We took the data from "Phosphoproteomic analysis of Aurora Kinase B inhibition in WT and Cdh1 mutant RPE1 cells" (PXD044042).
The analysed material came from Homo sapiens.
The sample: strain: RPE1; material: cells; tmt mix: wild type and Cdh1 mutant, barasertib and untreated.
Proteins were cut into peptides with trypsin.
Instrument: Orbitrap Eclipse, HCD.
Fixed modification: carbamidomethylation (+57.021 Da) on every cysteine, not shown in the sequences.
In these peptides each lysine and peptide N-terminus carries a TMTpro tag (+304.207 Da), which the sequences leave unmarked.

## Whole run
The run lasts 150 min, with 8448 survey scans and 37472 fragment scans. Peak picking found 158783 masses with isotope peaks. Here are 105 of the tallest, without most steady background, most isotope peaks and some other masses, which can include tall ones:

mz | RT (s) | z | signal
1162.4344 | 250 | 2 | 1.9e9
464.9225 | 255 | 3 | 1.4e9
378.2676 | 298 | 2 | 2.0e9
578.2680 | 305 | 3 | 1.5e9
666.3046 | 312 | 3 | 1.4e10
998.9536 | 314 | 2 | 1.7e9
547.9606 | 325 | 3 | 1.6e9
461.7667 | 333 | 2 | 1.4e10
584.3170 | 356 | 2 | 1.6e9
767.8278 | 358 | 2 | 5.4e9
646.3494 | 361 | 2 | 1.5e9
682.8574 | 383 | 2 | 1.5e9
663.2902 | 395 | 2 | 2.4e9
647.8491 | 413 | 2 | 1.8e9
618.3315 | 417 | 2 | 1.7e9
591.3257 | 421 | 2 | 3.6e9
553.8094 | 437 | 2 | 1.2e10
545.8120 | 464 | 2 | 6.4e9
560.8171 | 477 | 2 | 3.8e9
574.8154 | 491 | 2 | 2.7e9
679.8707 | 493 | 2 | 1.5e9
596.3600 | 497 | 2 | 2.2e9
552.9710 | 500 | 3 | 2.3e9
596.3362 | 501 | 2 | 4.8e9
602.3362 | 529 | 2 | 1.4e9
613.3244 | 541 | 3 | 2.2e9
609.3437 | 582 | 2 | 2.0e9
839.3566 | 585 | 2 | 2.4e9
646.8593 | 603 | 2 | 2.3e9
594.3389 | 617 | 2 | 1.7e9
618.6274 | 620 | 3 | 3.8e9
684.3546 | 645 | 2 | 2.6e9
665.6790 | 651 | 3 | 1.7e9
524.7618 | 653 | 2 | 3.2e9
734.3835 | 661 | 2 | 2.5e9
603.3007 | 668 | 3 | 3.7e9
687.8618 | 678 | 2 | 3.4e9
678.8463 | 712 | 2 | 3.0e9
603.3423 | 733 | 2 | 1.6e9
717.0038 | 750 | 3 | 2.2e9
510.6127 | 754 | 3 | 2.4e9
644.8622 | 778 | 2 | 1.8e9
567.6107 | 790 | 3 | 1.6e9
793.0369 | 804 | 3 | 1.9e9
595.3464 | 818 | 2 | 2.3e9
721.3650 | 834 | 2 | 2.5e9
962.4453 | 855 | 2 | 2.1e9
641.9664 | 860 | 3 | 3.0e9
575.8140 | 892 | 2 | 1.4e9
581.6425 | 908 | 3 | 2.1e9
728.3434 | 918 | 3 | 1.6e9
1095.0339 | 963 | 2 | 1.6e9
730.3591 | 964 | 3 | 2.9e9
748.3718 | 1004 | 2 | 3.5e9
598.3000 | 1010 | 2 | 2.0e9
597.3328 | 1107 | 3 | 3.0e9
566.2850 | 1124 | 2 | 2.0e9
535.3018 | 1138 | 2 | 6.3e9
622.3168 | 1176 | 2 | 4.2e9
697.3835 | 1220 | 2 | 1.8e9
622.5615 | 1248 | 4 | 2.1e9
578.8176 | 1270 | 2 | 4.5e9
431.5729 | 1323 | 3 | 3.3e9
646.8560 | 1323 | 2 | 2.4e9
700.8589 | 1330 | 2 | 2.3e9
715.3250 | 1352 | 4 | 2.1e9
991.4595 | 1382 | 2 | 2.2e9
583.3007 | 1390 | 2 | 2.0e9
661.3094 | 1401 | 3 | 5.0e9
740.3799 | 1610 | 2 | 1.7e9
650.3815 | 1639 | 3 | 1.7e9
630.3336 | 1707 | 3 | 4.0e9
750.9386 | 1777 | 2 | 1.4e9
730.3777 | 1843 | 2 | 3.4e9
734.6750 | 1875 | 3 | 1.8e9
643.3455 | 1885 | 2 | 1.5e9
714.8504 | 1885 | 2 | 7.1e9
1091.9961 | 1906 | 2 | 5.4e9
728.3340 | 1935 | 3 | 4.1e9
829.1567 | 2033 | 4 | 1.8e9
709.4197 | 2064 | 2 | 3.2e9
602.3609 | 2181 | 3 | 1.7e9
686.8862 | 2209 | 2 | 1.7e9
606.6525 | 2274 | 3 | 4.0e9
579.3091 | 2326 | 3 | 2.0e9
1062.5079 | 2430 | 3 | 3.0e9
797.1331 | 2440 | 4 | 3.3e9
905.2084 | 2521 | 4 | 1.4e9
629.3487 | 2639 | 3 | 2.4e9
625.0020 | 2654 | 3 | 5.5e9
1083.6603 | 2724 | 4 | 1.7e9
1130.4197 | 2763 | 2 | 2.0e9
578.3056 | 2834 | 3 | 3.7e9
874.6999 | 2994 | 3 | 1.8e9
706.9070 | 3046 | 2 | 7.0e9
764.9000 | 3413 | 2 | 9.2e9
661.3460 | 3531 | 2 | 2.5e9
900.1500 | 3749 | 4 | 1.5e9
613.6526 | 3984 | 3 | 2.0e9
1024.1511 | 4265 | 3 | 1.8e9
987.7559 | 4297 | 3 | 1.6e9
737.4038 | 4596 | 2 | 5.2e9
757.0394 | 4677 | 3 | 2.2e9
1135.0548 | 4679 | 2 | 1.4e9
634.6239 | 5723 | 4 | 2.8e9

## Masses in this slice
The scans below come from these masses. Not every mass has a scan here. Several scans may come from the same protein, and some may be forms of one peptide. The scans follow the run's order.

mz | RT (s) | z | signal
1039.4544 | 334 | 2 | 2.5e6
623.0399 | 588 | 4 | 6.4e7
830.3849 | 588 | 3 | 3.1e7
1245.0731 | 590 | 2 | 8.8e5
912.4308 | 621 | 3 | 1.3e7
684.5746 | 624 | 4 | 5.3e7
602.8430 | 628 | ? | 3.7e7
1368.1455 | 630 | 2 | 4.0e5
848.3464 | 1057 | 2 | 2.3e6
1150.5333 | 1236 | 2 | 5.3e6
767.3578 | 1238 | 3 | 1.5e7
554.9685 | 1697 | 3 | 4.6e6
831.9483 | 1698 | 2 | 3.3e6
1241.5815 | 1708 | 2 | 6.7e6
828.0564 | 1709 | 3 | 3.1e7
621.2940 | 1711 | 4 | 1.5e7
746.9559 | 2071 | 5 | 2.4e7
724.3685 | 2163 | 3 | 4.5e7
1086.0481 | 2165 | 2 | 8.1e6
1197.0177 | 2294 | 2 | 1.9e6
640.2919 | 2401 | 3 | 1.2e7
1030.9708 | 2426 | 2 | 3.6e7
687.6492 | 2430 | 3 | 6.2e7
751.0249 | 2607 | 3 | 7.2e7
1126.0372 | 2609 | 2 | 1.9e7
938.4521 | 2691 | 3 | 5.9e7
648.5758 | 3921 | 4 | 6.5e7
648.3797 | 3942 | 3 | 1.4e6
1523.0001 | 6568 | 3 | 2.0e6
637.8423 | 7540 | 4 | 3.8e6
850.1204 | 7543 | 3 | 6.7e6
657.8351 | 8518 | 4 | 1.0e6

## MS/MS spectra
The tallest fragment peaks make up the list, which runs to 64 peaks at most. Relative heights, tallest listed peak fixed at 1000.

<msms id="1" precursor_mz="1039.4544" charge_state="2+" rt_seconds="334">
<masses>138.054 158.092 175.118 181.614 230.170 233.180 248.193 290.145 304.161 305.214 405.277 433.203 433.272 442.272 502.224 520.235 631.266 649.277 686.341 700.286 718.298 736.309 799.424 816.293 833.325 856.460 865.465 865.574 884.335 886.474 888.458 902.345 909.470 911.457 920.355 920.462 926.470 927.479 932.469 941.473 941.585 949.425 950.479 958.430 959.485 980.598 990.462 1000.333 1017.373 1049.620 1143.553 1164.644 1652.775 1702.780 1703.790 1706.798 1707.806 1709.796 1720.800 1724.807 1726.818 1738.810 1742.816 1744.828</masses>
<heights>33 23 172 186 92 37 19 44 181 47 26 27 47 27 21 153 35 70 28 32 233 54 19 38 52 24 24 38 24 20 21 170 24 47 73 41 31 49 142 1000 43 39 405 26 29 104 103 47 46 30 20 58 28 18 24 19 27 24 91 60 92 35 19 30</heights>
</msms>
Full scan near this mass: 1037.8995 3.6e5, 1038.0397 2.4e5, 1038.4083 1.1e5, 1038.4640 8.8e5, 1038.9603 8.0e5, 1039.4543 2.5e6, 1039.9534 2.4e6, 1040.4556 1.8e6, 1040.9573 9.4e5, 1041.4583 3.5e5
Possible peptides:
  QKDS[Phospho]DS[Phospho]ESEER (high, 98%)
Protein: Protein IWS1 homolog (IWS1, Q96ST2)
Assigned peaks: [(175.118, "y1"), (304.161, "y2"), (433.203, "y3"), (520.235, "y4"), (649.277, "y5"), (433.272, "b1"), (865.574, "b2"), (980.598, "b3"), (158.092, "y1-NH3"), (502.224, "y4-H2O"), (631.266, "y5-H2O"), (718.298, "y6-H3PO4"), (833.325, "y7-H3PO4"), (1049.620, "b4-H3PO4"), (1164.644, "b5-H3PO4"), (405.277, "a1"), (990.462, "p-H3PO4++"), (305.214, "whole tag")]

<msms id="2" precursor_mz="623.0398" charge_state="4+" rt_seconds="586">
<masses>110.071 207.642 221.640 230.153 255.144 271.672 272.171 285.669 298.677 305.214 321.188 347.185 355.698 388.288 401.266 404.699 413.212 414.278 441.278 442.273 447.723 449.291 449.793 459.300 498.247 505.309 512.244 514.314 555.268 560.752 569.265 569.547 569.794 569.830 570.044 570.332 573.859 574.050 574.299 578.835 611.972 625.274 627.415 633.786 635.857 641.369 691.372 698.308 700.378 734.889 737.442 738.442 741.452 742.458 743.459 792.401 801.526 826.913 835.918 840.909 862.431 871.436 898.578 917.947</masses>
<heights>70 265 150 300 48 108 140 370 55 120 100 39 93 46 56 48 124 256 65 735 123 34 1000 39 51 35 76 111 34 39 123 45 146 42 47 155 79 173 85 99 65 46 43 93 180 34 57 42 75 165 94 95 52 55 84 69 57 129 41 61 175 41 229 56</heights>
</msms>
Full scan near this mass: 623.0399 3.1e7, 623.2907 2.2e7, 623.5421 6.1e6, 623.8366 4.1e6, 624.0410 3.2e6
Possible peptides:
  HQAS[Phospho]DS[Phospho]ENEEPPKPR (high, 99%)
Protein: Protein IWS1 homolog (IWS1, Q96ST2)
Assigned peaks: [(272.171, "y2"), (801.526, "y4"), (401.266, "y4++"), (898.578, "y5"), (449.793, "y5++"), (514.314, "y6++"), (578.835, "y7++"), (635.857, "y8++"), (700.378, "y9++"), (442.273, "b1"), (221.640, "b1++"), (570.332, "b2"), (285.669, "b2++"), (641.369, "b3"), (321.188, "b3++"), (255.144, "y2-NH3"), (441.278, "y5-NH3++"), (505.309, "y6-H2O++"), (569.830, "y7-H2O++"), (691.372, "y9-H2O++"), (734.889, "y10-H3PO4++"), (792.401, "y11-H3PO4++"), (355.698, "b4-H3PO4++"), (413.212, "b5-H3PO4++"), (414.278, "a1"), (627.415, "int(PPK)"), (110.071, "imm. H"), (305.214, "whole tag")]

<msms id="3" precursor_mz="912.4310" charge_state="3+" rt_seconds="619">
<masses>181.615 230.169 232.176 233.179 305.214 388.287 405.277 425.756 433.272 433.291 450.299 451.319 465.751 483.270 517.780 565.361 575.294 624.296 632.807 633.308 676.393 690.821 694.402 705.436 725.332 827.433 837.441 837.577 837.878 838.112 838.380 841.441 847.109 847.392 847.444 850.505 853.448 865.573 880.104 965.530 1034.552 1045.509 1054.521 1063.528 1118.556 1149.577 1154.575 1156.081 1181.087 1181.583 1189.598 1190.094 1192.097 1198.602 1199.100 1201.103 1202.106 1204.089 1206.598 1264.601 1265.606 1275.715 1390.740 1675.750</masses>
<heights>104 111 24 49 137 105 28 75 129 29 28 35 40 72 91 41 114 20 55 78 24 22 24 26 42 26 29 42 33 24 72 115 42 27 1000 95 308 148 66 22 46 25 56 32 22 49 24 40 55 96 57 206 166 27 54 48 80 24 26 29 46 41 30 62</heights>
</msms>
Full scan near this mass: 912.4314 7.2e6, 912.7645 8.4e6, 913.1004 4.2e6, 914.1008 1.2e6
Possible peptides:
  QKPES[Phospho]DDDS[Phospho]DRENK (high, 99%)
Protein: Protein IWS1 homolog (IWS1, Q96ST2)
Assigned peaks: [(451.319, "y1"), (565.361, "y2"), (694.402, "y3"), (850.505, "y4"), (425.756, "y4++"), (965.530, "y5"), (483.270, "y5++"), (433.272, "b1"), (865.573, "b2"), (433.291, "b2++"), (676.393, "y3-H2O"), (1034.552, "y6-H3PO4"), (517.780, "y6-H3PO4++"), (1149.577, "y7-H3PO4"), (575.294, "y7-H3PO4++"), (1264.601, "y8-H3PO4"), (632.807, "y8-H3PO4++"), (1275.715, "b6-H3PO4"), (1390.740, "b7-H3PO4"), (405.277, "a1"), (837.577, "a2"), (305.214, "whole tag"), (633.308, "y8-H3PO4++ isotope")]

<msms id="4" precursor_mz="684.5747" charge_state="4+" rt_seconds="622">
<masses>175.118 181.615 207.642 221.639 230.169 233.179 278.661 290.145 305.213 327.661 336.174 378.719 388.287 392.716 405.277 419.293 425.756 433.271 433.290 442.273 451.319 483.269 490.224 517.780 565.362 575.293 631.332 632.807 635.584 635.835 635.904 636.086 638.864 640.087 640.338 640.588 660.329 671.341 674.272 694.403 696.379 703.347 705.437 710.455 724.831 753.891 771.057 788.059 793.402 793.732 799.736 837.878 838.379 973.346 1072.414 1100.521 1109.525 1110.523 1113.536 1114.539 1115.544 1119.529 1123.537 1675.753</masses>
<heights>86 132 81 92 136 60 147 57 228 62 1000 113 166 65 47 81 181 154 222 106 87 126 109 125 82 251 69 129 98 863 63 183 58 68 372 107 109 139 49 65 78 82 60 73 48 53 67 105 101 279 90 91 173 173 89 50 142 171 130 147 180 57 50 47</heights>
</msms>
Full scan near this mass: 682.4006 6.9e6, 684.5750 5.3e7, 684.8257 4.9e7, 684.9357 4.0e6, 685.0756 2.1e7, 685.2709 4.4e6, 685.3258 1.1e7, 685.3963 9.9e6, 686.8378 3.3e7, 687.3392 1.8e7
The same neutral mass as scan 3, in a different charge state and at about the same time. The peaks in common include scan 3's b1, b2++, y1, y2, y3, y4++ and y5++.
Possible peptides:
  QKPES[Phospho]DDDS[Phospho]DRENK (high, 99%)
Protein: Protein IWS1 homolog (IWS1, Q96ST2)
Assigned peaks: [(451.319, "y1"), (565.362, "y2"), (694.403, "y3"), (425.756, "y4++"), (483.269, "y5++"), (433.271, "b1"), (433.290, "b2++"), (517.780, "y6-H3PO4++"), (575.293, "y7-H3PO4++"), (632.807, "y8-H3PO4++"), (405.277, "a1"), (305.213, "whole tag")]

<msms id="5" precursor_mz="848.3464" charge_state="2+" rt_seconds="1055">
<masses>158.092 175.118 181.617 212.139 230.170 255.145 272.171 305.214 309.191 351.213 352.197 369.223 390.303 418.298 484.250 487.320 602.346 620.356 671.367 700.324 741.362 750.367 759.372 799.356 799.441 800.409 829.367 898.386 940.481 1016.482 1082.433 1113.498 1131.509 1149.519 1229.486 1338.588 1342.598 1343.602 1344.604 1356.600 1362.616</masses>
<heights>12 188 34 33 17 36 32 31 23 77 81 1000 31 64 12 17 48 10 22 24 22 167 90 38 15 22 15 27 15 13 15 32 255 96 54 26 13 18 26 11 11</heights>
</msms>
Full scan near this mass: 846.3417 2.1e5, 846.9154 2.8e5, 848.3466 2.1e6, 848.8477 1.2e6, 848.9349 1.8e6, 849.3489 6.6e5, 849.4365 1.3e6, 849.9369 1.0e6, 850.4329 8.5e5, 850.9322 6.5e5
Possible peptides:
  IS[Phospho]DS[Phospho]ESEDPPR (high, 98%)
Protein: Protein IWS1 homolog (IWS1, Q96ST2)
Assigned peaks: [(175.118, "y1"), (272.171, "y2"), (369.223, "y3"), (484.250, "y4"), (829.367, "y7"), (418.298, "b1"), (700.324, "b3"), (158.092, "y1-NH3"), (255.145, "y2-NH3"), (351.213, "y3-H2O"), (352.197, "y3-NH3"), (487.320, "b2-H3PO4"), (602.346, "b3-H3PO4"), (898.386, "b5-H3PO4"), (1229.486, "b8-H3PO4"), (390.303, "a1"), (799.356, "p-H3PO4++"), (305.214, "whole tag")]

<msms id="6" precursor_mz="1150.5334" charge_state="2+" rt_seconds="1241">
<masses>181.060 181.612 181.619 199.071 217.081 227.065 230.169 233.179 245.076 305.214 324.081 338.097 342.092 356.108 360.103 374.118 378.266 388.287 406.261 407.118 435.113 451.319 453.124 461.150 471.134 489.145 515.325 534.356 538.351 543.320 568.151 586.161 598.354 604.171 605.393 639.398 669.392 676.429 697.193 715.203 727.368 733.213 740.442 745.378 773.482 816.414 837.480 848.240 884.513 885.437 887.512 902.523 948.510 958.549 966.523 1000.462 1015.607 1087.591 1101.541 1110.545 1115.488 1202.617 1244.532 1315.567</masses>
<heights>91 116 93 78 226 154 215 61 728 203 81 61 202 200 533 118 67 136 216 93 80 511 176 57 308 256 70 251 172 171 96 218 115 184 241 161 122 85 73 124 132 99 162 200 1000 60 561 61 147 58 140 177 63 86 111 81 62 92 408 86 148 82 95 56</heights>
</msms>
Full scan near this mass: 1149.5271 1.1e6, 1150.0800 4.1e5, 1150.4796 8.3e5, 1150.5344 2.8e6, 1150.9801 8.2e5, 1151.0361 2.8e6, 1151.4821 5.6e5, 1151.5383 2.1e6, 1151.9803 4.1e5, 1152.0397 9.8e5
Possible peptides:
  THSDAS[Phospho]DDEAFTTSK (high, 99%)
Protein: Rho GTPase-activating protein 5 (ARHGAP5, Q13017)
Assigned peaks: [(451.319, "y1"), (538.351, "y2"), (639.398, "y3"), (740.442, "y4"), (887.512, "y5"), (958.549, "y6"), (1087.591, "y7"), (1202.617, "y8"), (406.261, "b1"), (543.320, "b2"), (745.378, "b4"), (816.414, "b5"), (727.368, "b4-H2O"), (885.437, "b6-H3PO4"), (1000.462, "b7-H3PO4"), (1115.488, "b8-H3PO4"), (1244.532, "b9-H3PO4"), (1315.567, "b10-H3PO4"), (378.266, "a1"), (515.325, "a2"), (1101.541, "p-H3PO4++"), (342.092, "int(DDE-H2O)"), (360.103, "int(DDE)"), (305.214, "whole tag")]

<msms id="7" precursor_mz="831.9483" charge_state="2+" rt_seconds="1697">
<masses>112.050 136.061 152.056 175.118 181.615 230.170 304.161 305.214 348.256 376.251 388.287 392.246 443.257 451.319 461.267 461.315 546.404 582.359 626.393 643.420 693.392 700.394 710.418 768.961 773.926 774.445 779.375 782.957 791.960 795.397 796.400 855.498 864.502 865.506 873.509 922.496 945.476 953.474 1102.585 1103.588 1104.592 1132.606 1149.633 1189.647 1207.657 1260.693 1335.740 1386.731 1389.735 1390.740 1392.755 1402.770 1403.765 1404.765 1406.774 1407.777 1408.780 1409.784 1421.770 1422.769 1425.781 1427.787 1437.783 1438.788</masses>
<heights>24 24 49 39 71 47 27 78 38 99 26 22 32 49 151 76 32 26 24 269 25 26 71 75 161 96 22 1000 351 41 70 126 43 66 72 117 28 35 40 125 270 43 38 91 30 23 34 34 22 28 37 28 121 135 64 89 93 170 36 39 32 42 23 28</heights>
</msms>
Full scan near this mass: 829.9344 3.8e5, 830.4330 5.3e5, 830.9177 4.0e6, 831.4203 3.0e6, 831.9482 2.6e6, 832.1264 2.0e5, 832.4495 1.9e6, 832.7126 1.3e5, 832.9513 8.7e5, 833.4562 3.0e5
Possible peptides:
  RLS[Phospho]PDQMK (high, 99%)
Protein: Myopalladin (MYPN, Q86TC9)
Assigned peaks: [(451.319, "y1"), (582.359, "y2"), (710.418, "y3"), (922.496, "y5"), (461.315, "b1"), (953.474, "b5"), (693.392, "y3-NH3"), (1104.592, "y7-H3PO4"), (643.420, "b3-H3PO4"), (855.498, "b5-H3PO4"), (546.404, "a2"), (782.957, "p-H3PO4++"), (305.214, "whole tag")]

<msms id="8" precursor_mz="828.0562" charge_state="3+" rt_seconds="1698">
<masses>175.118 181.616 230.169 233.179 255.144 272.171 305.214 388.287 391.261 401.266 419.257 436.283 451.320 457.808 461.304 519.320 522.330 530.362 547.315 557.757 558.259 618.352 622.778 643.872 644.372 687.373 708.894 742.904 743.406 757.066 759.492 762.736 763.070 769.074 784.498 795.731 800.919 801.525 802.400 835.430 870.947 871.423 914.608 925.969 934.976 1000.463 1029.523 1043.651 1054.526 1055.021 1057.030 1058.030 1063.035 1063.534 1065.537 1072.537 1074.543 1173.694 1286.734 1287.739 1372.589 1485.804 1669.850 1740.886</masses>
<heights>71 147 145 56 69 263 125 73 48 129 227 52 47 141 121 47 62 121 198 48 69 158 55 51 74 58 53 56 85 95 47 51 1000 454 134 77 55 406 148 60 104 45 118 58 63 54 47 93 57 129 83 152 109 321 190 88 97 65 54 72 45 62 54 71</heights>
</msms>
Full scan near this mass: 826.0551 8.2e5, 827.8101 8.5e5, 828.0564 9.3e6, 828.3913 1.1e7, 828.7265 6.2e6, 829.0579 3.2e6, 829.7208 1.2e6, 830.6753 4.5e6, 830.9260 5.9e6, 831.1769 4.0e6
Possible peptides:
  NQAS[Phospho]DS[Phospho]ENEELPKPR (high, 99%)
Protein: Protein IWS1 homolog (IWS1, Q96ST2)
Assigned peaks: [(175.118, "y1"), (272.171, "y2"), (801.525, "y4"), (401.266, "y4++"), (914.608, "y5"), (457.808, "y5++"), (1043.651, "y6"), (522.330, "y6++"), (1286.734, "y8"), (643.872, "y8++"), (419.257, "b1"), (547.315, "b2"), (618.352, "b3"), (255.144, "y2-NH3"), (784.498, "y4-NH3"), (742.904, "y10-H3PO4++"), (687.373, "b4-H3PO4"), (802.400, "b5-H3PO4"), (391.261, "a1"), (519.320, "a2"), (305.214, "whole tag"), (644.372, "y8++ isotope"), (743.406, "y10-H3PO4++ isotope"), (1287.739, "y8 isotope")]

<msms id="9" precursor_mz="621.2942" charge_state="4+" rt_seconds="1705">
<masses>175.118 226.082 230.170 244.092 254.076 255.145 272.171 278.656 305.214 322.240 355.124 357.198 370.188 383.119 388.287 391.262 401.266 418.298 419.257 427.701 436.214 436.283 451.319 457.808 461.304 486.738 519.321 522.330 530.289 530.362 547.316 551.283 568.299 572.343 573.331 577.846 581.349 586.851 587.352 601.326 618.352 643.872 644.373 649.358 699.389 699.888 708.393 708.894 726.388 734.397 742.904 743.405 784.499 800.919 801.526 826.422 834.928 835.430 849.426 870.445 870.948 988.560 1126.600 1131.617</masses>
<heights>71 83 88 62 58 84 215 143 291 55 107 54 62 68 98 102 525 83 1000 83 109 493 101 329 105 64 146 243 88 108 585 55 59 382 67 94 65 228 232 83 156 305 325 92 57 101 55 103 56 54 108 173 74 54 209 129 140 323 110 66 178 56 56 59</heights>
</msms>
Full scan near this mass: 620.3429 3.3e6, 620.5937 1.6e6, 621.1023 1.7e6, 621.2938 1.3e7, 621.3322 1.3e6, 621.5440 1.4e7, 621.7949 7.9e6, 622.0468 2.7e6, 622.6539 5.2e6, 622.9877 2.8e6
Same neutral mass as scan 8, in a different charge state and at about the same time. The peaks in common include that scan's b3, y1, y2, y4, y4++, y5++, y6++ and y8++.
Possible peptides:
  NQAS[Phospho]DS[Phospho]ENEELPKPR (high, 99%)
Protein: Protein IWS1 homolog (IWS1, Q96ST2)
Assigned peaks: [(175.118, "y1"), (272.171, "y2"), (801.526, "y4"), (401.266, "y4++"), (457.808, "y5++"), (522.330, "y6++"), (586.851, "y7++"), (643.872, "y8++"), (708.393, "y9++"), (419.257, "b1"), (547.316, "b2"), (618.352, "b3"), (255.145, "y2-NH3"), (784.499, "y4-NH3"), (577.846, "y7-H2O++"), (699.389, "y9-H2O++"), (742.904, "y10-H3PO4++"), (530.289, "b2-NH3"), (601.326, "b3-NH3"), (391.262, "a1"), (519.321, "a2"), (226.082, "int(EN-H2O)"), (244.092, "int(EN)"), (530.362, "int(PK)"), (305.214, "whole tag"), (587.352, "y7++ isotope"), (644.373, "y8++ isotope"), (743.405, "y10-H3PO4++ isotope")]

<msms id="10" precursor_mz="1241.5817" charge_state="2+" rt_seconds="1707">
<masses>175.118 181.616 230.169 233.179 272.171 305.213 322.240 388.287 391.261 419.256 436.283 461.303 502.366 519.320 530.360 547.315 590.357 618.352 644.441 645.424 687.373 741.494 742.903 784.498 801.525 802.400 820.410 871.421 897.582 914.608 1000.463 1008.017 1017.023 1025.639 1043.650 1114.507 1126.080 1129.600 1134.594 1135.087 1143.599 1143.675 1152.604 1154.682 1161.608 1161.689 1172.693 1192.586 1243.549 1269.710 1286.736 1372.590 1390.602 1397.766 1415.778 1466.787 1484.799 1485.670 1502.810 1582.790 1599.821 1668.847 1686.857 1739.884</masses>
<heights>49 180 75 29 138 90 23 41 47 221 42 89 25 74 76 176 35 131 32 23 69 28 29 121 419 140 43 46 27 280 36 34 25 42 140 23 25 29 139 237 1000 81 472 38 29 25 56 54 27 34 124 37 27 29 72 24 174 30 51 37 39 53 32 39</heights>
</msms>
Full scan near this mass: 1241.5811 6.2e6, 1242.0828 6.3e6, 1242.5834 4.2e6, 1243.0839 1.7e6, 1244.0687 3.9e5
Same neutral mass as scan 9, at another charge and at about the same time. Recurring here: scan 9's b1, b2, b3, y1, y2 and y4.
Possible peptides:
  NQAS[Phospho]DS[Phospho]ENEELPKPR (high, 99%)
Protein: Protein IWS1 homolog (IWS1, Q96ST2)
Assigned peaks: [(175.118, "y1"), (272.171, "y2"), (801.525, "y4"), (914.608, "y5"), (1043.650, "y6"), (1172.693, "y7"), (1286.736, "y8"), (1415.778, "y9"), (419.256, "b1"), (547.315, "b2"), (618.352, "b3"), (784.498, "y4-NH3"), (897.582, "y5-NH3"), (1025.639, "y6-H2O"), (1154.682, "y7-H2O"), (1269.710, "y8-NH3"), (1397.766, "y9-H2O"), (1484.799, "y10-H3PO4"), (742.903, "y10-H3PO4++"), (1599.821, "y11-H3PO4"), (687.373, "b4-H3PO4"), (802.400, "b5-H3PO4"), (391.261, "a1"), (519.320, "a2"), (590.357, "a3"), (1192.586, "p-H3PO4++"), (502.366, "int(PK-CO)"), (530.360, "int(PK)"), (305.213, "whole tag")]

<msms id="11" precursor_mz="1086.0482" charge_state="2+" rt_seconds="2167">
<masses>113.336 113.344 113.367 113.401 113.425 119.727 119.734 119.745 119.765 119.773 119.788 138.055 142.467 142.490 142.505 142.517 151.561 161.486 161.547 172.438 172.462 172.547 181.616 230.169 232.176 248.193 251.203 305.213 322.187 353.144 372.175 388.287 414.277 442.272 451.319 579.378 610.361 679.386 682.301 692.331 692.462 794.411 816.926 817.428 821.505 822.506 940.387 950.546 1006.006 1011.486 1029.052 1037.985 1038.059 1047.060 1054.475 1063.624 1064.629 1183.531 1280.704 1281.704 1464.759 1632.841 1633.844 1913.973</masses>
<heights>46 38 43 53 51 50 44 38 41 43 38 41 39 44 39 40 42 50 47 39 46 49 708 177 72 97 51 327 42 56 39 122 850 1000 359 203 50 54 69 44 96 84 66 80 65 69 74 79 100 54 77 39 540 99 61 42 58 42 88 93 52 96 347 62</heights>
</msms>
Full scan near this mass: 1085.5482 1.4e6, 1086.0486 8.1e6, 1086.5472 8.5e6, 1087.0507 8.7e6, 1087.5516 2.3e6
Possible peptides:
  HPAS[Phospho]DSEIEELQK (medium, 80%)
  HPASDS[Phospho]EIEELQK (very low, 20%)
Positional isomers that this scan does not fully resolve.
Protein: Protein IWS1 homolog (IWS1, Q96ST2)
Assigned peaks (top candidate): [(451.319, "y1"), (579.378, "y2"), (692.462, "y3"), (821.505, "y4"), (950.546, "y5"), (1063.624, "y6"), (442.272, "b1"), (610.361, "b3"), (679.386, "b4-H3PO4"), (794.411, "b5-H3PO4"), (414.277, "a1"), (372.175, "int(EIE)"), (305.213, "whole tag"), (822.506, "y4 isotope")]

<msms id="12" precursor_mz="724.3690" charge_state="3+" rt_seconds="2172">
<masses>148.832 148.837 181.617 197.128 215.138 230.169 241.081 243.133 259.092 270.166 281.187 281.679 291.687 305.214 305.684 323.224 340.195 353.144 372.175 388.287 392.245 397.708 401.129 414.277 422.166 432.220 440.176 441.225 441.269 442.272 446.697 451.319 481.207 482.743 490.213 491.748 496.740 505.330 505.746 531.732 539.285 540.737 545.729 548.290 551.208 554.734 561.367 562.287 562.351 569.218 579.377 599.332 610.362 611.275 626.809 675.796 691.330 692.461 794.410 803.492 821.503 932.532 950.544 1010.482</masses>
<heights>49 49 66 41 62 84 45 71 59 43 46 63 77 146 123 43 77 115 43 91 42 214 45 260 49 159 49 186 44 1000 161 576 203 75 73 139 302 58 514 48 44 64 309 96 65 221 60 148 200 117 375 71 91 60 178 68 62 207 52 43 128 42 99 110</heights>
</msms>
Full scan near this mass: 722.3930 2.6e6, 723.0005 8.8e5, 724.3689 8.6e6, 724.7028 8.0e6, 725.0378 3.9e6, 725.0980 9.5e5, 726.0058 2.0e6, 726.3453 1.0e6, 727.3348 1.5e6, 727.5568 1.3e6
Possible peptides:
  HPAS[Phospho]DSEIEELQK (high, 99%)
Protein: Protein IWS1 homolog (IWS1, Q96ST2)
Assigned peaks: [(451.319, "y1"), (579.377, "y2"), (692.461, "y3"), (821.503, "y4"), (950.544, "y5"), (442.272, "b1"), (270.166, "b2++"), (610.362, "b3"), (305.684, "b3++"), (446.697, "b5++"), (490.213, "b6++"), (554.734, "b7++"), (611.275, "b8++"), (675.796, "b9++"), (561.367, "y2-H2O"), (562.351, "y2-NH3"), (281.679, "y2-NH3++"), (803.492, "y4-H2O"), (932.532, "y5-H2O"), (340.195, "b4-H3PO4++"), (794.410, "b5-H3PO4"), (397.708, "b5-H3PO4++"), (441.225, "b6-H3PO4++"), (481.207, "b6-H2O++"), (1010.482, "b7-H3PO4"), (505.746, "b7-H3PO4++"), (545.729, "b7-H2O++"), (562.287, "b8-H3PO4++"), (626.809, "b9-H3PO4++"), (691.330, "b10-H3PO4++"), (414.277, "a1"), (215.138, "int(EI-CO)"), (241.081, "int(EE-H2O)"), (243.133, "int(EI)"), (259.092, "int(EE)"), (372.175, "int(EIE)"), (305.214, "whole tag")]

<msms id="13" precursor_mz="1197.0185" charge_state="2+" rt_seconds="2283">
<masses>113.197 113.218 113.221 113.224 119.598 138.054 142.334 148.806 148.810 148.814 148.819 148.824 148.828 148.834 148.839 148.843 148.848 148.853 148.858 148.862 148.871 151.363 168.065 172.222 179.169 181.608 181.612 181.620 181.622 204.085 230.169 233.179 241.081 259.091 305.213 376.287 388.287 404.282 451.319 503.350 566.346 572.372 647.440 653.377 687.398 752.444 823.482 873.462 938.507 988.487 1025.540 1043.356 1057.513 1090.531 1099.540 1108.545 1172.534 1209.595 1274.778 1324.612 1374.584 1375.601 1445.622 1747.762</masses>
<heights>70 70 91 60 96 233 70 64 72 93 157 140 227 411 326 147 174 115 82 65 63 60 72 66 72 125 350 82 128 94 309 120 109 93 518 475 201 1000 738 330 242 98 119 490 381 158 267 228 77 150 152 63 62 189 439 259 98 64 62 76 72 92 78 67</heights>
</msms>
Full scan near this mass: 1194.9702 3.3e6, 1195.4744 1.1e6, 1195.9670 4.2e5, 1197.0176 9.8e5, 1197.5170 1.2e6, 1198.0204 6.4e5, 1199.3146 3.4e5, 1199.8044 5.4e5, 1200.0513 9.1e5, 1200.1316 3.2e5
Possible peptides:
  VVS[Phospho]DADDS[Phospho]DSDAVSDK (high, 98%)
Protein: Protein IWS1 homolog (IWS1, Q96ST2)
Assigned peaks: [(451.319, "y1"), (566.346, "y2"), (653.377, "y3"), (752.444, "y4"), (823.482, "y5"), (938.507, "y6"), (1025.540, "y7"), (404.282, "b1"), (503.350, "b2"), (1209.595, "y9-H3PO4"), (1324.612, "y10-H3PO4"), (572.372, "b3-H3PO4"), (687.398, "b4-H3PO4"), (873.462, "b6-H3PO4"), (988.487, "b7-H3PO4"), (376.287, "a1"), (305.213, "whole tag")]

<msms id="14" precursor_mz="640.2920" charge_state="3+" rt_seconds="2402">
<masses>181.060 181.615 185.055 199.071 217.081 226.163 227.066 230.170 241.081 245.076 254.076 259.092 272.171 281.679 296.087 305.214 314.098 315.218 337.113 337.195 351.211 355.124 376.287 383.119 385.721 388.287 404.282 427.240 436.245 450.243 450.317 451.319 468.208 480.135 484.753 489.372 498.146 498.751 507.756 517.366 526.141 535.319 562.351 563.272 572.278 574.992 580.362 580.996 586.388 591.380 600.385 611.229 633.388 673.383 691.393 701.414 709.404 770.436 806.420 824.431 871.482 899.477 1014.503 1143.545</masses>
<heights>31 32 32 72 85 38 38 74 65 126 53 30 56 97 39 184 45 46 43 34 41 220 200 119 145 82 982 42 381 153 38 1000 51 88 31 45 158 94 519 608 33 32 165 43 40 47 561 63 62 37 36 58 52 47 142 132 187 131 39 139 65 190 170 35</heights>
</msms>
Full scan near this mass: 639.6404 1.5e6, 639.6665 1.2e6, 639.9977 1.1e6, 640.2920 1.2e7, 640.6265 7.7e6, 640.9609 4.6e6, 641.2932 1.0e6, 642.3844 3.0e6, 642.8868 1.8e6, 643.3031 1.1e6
Possible peptides:
  VLS[Phospho]DS[Phospho]EDEEK (high, 98%)
Protein: Protein IWS1 homolog (IWS1, Q96ST2) (or a close relative)
Assigned peaks: [(451.319, "y1"), (226.163, "y1++"), (580.362, "y2"), (709.404, "y3"), (824.431, "y4"), (404.282, "b1"), (517.366, "b2"), (562.351, "y2-H2O"), (281.679, "y2-H2O++"), (691.393, "y3-H2O"), (806.420, "y4-H2O"), (586.388, "b3-H3PO4"), (701.414, "b4-H3PO4"), (376.287, "a1"), (489.372, "a2"), (217.081, "int(ED-CO)"), (227.066, "int(ED-H2O)"), (241.081, "int(EE-H2O)"), (245.076, "int(ED)"), (259.092, "int(EE)"), (305.214, "whole tag")]

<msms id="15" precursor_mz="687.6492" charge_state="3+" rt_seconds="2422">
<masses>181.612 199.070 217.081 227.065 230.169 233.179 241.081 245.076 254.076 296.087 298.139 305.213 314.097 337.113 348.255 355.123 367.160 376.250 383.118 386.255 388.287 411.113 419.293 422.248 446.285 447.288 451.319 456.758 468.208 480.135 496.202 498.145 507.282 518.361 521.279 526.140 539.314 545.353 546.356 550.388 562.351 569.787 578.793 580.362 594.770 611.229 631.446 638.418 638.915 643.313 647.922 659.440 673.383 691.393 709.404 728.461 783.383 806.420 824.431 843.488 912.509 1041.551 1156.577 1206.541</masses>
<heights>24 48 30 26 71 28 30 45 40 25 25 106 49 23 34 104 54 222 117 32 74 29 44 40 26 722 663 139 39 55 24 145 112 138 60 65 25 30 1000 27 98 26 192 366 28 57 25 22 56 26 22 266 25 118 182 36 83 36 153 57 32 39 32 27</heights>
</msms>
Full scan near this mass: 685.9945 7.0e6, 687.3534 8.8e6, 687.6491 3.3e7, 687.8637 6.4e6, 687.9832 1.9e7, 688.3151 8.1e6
Compared with scan 14, the neutral mass is about 142.07 Da heavier. The peaks in common include scan 14's y1, y2, y3 and y4. Shifted by that mass: that scan's b1 to 546.356 (b3 here), b2 to 659.440 (b4 here).
Possible peptides:
  AAVLS[Phospho]DS[Phospho]EDEEK (high, 99%)
Protein: Protein IWS1 homolog (IWS1, Q96ST2)
Assigned peaks: [(451.319, "y1"), (580.362, "y2"), (709.404, "y3"), (824.431, "y4"), (376.250, "b1"), (447.288, "b2"), (546.356, "b3"), (659.440, "b4"), (562.351, "y2-H2O"), (691.393, "y3-H2O"), (806.420, "y4-H2O"), (728.461, "b5-H3PO4"), (843.488, "b6-H3PO4"), (348.255, "a1"), (419.293, "a2"), (518.361, "a3"), (631.446, "a4"), (217.081, "int(ED-CO)"), (227.065, "int(ED-H2O)"), (245.076, "int(ED)"), (305.213, "whole tag")]

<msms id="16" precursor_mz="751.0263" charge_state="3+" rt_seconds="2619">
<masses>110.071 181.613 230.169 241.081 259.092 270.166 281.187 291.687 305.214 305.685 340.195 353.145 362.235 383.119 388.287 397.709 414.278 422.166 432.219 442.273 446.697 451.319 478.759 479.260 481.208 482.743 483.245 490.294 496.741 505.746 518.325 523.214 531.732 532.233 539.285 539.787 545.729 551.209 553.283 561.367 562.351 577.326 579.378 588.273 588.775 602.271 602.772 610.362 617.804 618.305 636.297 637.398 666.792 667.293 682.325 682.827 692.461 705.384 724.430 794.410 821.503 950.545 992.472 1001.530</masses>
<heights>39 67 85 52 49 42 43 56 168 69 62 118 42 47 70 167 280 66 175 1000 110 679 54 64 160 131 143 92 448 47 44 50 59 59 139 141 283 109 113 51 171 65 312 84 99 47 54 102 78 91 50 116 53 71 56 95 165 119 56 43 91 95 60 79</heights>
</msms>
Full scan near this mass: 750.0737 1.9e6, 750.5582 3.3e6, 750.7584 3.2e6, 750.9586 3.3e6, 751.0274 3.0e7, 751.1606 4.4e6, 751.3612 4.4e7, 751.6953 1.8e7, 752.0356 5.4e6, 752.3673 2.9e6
Relative to scan 12, this peptide measures about 79.97 Da heavier. Recurring here: that scan's b3, b3++, b5++, y1, y2, y3, y4 and y5.
Possible peptides:
  HPAS[Phospho]DS[Phospho]EIEELQK (high, 99%)
Protein: Protein IWS1 homolog (IWS1, Q96ST2)
Assigned peaks: [(451.319, "y1"), (579.378, "y2"), (692.461, "y3"), (821.503, "y4"), (950.545, "y5"), (442.273, "b1"), (270.166, "b2++"), (610.362, "b3"), (305.685, "b3++"), (446.697, "b5++"), (561.367, "y2-H2O"), (562.351, "y2-NH3"), (340.195, "b4-H3PO4++"), (794.410, "b5-H3PO4"), (397.709, "b5-H3PO4++"), (481.208, "b6-H3PO4++"), (545.729, "b7-H3PO4++"), (602.271, "b8-H3PO4++"), (666.792, "b9-H3PO4++"), (414.278, "a1"), (241.081, "int(EE-H2O)"), (259.092, "int(EE)"), (110.071, "imm. H"), (305.214, "whole tag"), (602.772, "b8-H3PO4++ isotope"), (667.293, "b9-H3PO4++ isotope")]

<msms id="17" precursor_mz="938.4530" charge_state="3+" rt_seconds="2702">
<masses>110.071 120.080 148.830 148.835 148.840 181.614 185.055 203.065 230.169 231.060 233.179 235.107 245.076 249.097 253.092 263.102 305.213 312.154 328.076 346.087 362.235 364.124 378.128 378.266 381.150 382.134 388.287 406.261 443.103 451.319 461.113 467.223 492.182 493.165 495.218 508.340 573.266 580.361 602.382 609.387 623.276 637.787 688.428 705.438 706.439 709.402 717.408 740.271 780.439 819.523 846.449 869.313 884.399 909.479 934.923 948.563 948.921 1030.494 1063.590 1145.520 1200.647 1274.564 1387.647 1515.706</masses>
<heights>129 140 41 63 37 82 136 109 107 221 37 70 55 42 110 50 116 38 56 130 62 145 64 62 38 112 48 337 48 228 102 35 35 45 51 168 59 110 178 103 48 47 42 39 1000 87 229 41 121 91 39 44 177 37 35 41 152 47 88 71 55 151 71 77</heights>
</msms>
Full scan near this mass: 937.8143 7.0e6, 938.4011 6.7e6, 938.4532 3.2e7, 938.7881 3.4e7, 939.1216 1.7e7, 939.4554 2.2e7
Possible peptides:
  TPVDES[Phospho]DDEIQHDEIPTGK (high, 99%)
Protein: Myopalladin (MYPN, Q86TC9)
Assigned peaks: [(451.319, "y1"), (508.340, "y2"), (609.387, "y3"), (706.439, "y4"), (819.523, "y5"), (948.563, "y6"), (1063.590, "y7"), (1200.647, "y8"), (406.261, "b1"), (602.382, "b3"), (717.408, "b4"), (846.449, "b5"), (688.428, "y4-H2O"), (1030.494, "b7-H3PO4"), (1145.520, "b8-H3PO4"), (1274.564, "b9-H3PO4"), (1387.647, "b10-H3PO4"), (1515.706, "b11-H3PO4"), (884.399, "b13-H3PO4++"), (948.921, "b14-H3PO4++"), (378.266, "a1"), (203.065, "int(DD-CO)"), (231.060, "int(DD)"), (245.076, "int(DE)"), (253.092, "int(HD)"), (312.154, "int(PVD)"), (364.124, "int(HDE-H2O)"), (381.150, "int(QHD)"), (382.134, "int(HDE)"), (495.218, "int(HDEI)"), (110.071, "imm. H"), (305.213, "whole tag")]

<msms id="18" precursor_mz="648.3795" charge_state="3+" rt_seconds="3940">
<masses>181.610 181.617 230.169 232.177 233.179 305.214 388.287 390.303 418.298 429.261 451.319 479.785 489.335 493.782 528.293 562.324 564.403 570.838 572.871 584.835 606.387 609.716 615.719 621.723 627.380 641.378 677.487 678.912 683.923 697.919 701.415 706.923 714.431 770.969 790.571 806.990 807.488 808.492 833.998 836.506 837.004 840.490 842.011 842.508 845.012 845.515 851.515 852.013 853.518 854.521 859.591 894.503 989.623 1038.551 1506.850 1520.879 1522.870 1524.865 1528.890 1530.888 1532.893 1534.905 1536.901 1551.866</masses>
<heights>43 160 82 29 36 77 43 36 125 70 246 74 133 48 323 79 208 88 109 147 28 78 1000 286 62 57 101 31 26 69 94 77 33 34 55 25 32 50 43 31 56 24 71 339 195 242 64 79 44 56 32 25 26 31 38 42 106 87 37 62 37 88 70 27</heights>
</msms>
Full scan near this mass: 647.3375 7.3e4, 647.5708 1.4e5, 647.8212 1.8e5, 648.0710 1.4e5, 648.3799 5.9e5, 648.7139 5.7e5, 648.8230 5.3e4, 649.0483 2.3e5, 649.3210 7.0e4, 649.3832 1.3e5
Possible peptides:
  LAPDRES[Phospho]LLLK (high, 99%)
Protein: Rho GTPase-activating protein 5 (ARHGAP5, Q13017)
Assigned peaks: [(451.319, "y1"), (564.403, "y2"), (677.487, "y3"), (790.571, "y4"), (418.298, "b1"), (489.335, "b2"), (701.415, "b4"), (429.261, "b5++"), (493.782, "b6++"), (859.591, "y5-H3PO4"), (572.871, "y7-H3PO4++"), (678.912, "y9-H3PO4++"), (714.431, "y10-H3PO4++"), (840.490, "b5-NH3"), (528.293, "b7-H3PO4++"), (584.835, "b8-H3PO4++"), (641.378, "b9-H3PO4++"), (697.919, "b10-H3PO4++"), (390.303, "a1"), (615.719, "p-H3PO4+++"), (305.214, "whole tag")]

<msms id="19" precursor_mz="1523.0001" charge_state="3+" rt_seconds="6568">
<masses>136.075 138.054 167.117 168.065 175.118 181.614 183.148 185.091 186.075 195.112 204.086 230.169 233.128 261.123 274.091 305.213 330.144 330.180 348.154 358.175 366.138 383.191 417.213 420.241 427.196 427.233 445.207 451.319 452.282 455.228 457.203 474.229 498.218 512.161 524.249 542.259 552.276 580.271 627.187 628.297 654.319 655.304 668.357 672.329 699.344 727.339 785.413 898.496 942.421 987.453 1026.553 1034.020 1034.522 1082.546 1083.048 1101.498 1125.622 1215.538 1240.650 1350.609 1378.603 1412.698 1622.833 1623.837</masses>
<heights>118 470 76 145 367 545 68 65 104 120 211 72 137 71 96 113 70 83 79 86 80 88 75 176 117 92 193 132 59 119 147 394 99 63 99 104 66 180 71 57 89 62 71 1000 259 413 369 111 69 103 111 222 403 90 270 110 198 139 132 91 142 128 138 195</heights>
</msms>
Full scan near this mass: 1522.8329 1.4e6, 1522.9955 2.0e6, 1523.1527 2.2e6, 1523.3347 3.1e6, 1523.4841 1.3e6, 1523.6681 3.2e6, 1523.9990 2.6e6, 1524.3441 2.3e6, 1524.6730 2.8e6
Possible peptides:
  DCFPYNNYPDS[Phospho]DDDTEAPPPYSPIGDDVQLLPTPSDR (medium, 70%)
  DCFPYNNYPDSDDDT[Phospho]EAPPPYSPIGDDVQLLPTPSDR (very low, 25%)
Positional isomers that this scan does not fully resolve.
Protein: Rho GTPase-activating protein 5 (ARHGAP5, Q13017)
Assigned peaks (top candidate): [(175.118, "y1"), (474.229, "y4"), (672.329, "y6"), (785.413, "y7"), (898.496, "y8"), (1026.553, "y9"), (1125.622, "y10"), (1240.650, "y11"), (1412.698, "y13"), (1622.833, "y15"), (1034.020, "y19++"), (1082.546, "y20++"), (420.241, "b1"), (580.271, "b2"), (727.339, "b3"), (987.453, "b5"), (1101.498, "b6"), (1215.538, "b7"), (1378.603, "b8"), (457.203, "y4-NH3"), (654.319, "y6-H2O"), (655.304, "y6-NH3"), (552.276, "a2"), (699.344, "a3"), (1350.609, "a8"), (167.117, "int(PP-CO)"), (185.091, "int(SP)"), (195.112, "int(PP)"), (233.128, "int(PY-CO)"), (261.123, "int(PY)"), (330.144, "int(PYS-H2O)"), (348.154, "int(PYS)"), (358.175, "int(PPY)"), (383.191, "int(PIGD)"), (445.207, "int(PPYS)"), (452.282, "int(QLLP)"), (455.228, "int(PPPY)"), (498.218, "int(PIGDD)"), (542.259, "int(PPPYS)"), (136.075, "imm. Y"), (305.213, "whole tag"), (1034.522, "y19++ isotope"), (1623.837, "y15 isotope")]

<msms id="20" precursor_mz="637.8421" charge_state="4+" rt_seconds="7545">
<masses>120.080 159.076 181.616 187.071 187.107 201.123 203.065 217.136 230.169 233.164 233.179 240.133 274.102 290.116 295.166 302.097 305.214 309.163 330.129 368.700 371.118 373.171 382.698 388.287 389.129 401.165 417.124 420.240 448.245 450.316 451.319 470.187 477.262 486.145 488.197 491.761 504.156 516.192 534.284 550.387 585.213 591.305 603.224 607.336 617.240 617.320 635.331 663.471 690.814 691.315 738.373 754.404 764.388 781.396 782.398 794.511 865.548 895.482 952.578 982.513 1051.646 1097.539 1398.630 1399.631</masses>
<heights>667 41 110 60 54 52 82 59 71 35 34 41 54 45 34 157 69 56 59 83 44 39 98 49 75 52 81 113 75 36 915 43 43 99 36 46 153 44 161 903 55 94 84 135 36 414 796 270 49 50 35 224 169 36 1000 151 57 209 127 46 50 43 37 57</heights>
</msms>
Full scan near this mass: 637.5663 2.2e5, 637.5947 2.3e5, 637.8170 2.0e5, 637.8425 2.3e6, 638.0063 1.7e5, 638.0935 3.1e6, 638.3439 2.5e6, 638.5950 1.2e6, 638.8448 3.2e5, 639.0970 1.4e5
Possible peptides:
  DGGTFISDADDVVSAMIVK (high, 99%)
Protein: Protein IWS1 homolog (IWS1, Q96ST2)
Assigned peaks: [(451.319, "y1"), (550.387, "y2"), (663.471, "y3"), (794.511, "y4"), (865.548, "y5"), (952.578, "y6"), (1051.646, "y7"), (420.240, "b1"), (477.262, "b2"), (534.284, "b3"), (635.331, "b4"), (782.398, "b5"), (895.482, "b6"), (982.513, "b7"), (1097.539, "b8"), (1398.630, "b11"), (617.320, "b4-H2O"), (764.388, "b5-H2O"), (607.336, "a4"), (754.404, "a5"), (159.076, "int(GT)"), (187.071, "int(DA)"), (187.107, "int(VS)"), (201.123, "int(IS)"), (203.065, "int(SD)"), (274.102, "int(SDA)"), (290.116, "int(SAM)"), (302.097, "int(DAD)"), (330.129, "int(DDV)"), (389.129, "int(SDAD)"), (401.165, "int(ADDV)"), (417.124, "int(DADD)"), (120.080, "imm. F"), (305.214, "whole tag"), (1399.631, "b11 isotope")]

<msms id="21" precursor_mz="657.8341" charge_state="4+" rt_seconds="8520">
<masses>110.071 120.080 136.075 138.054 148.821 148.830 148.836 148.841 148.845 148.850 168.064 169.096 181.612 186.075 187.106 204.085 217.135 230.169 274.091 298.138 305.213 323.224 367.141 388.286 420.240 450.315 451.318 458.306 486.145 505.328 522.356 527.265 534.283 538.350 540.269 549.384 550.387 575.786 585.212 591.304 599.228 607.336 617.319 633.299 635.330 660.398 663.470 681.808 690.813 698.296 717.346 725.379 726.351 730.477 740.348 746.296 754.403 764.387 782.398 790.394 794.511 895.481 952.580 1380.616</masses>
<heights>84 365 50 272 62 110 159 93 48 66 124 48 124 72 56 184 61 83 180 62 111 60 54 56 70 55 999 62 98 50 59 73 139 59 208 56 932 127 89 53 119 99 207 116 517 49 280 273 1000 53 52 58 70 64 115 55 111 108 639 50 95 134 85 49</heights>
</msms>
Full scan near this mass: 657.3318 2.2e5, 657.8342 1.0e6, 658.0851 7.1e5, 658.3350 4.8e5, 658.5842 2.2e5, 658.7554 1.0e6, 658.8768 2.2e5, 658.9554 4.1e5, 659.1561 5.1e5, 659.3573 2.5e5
Relative to scan 20, this peptide measures about 79.97 Da heavier. Recurring here: scan 20's b4, b5, b6, y1, y2, y3, y4 and y6.
Possible peptides:
  DGGTFIS[Phospho]DADDVVSAMIVK (high, 99%)
Protein: Protein IWS1 homolog (IWS1, Q96ST2)
Assigned peaks: [(451.318, "y1"), (550.387, "y2"), (663.470, "y3"), (794.511, "y4"), (952.580, "y6"), (420.240, "b1"), (534.283, "b3"), (635.330, "b4"), (782.398, "b5"), (895.481, "b6"), (617.319, "b4-H2O"), (764.387, "b5-H2O"), (1380.616, "b11-H3PO4"), (607.336, "a4"), (754.403, "a5"), (169.096, "int(VS-H2O)"), (187.106, "int(VS)"), (120.080, "imm. F"), (305.213, "whole tag")]

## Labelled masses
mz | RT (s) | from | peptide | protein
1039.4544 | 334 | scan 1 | QKDS[Phospho]DS[Phospho]ESEER | IWS1
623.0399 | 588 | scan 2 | HQAS[Phospho]DS[Phospho]ENEEPPKPR | IWS1
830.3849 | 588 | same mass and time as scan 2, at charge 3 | HQAS[Phospho]DS[Phospho]ENEEPPKPR | IWS1
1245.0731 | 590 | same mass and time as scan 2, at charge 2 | HQAS[Phospho]DS[Phospho]ENEEPPKPR | IWS1
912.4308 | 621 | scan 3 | QKPES[Phospho]DDDS[Phospho]DRENK | IWS1
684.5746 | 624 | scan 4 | QKPES[Phospho]DDDS[Phospho]DRENK | IWS1
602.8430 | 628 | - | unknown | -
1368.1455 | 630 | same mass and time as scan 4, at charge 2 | QKPES[Phospho]DDDS[Phospho]DRENK | IWS1
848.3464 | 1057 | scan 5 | IS[Phospho]DS[Phospho]ESEDPPR | IWS1
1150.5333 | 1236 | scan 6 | THSDAS[Phospho]DDEAFTTSK | ARHGAP5
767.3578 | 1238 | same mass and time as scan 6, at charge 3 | THSDAS[Phospho]DDEAFTTSK | ARHGAP5
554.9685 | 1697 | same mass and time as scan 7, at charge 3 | RLS[Phospho]PDQMK | MYPN
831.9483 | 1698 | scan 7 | RLS[Phospho]PDQMK | MYPN
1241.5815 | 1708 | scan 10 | NQAS[Phospho]DS[Phospho]ENEELPKPR | IWS1
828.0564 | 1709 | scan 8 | NQAS[Phospho]DS[Phospho]ENEELPKPR | IWS1
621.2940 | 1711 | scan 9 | NQAS[Phospho]DS[Phospho]ENEELPKPR | IWS1
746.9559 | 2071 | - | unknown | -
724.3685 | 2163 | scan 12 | HPAS[Phospho]DSEIEELQK | IWS1
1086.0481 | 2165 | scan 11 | HPAS[Phospho]DSEIEELQK (site uncertain) | IWS1
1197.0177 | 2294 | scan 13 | VVS[Phospho]DADDS[Phospho]DSDAVSDK | IWS1
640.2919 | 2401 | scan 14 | VLS[Phospho]DS[Phospho]EDEEK | IWS1 (or a close relative)
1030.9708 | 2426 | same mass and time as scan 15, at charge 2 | AAVLS[Phospho]DS[Phospho]EDEEK | IWS1
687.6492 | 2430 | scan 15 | AAVLS[Phospho]DS[Phospho]EDEEK | IWS1
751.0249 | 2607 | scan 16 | HPAS[Phospho]DS[Phospho]EIEELQK | IWS1
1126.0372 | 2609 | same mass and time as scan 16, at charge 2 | HPAS[Phospho]DS[Phospho]EIEELQK | IWS1
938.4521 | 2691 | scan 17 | TPVDES[Phospho]DDEIQHDEIPTGK | MYPN
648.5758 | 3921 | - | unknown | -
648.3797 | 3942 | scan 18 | LAPDRES[Phospho]LLLK | ARHGAP5
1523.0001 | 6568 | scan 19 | DCFPYNNYPDS[Phospho]DDDTEAPPPYSPIGDDVQLLPTPSDR (site uncertain) | ARHGAP5
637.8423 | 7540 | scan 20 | DGGTFISDADDVVSAMIVK | IWS1
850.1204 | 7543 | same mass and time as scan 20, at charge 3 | DGGTFISDADDVVSAMIVK | IWS1
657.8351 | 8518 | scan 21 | DGGTFIS[Phospho]DADDVVSAMIVK | IWS1

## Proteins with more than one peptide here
- Scans 1, 2, 3, 4, 5, 8, 9, 10, 11, 12, 13, 14, 15, 16, 20 and 21: 10 peptides of Protein IWS1 homolog (IWS1, Q96ST2). These scans cover residues 90-100, 154-166, 193-207, 247-257, 284-298, 325-338, 394-405, 413-428 and 548-566 of its 819 residues. 1 of the peptides could also come from a close relative.
- Scans 6, 18 and 19: 3 peptides of Rho GTPase-activating protein 5 (ARHGAP5, Q13017). These scans cover residues 534-544, 971-1007 and 1171-1185 of its 1502 residues.
- Scans 7 and 17: 2 peptides of Myopalladin (MYPN, Q86TC9). These scans cover residues 99-106 and 923-941 of its 1320 residues.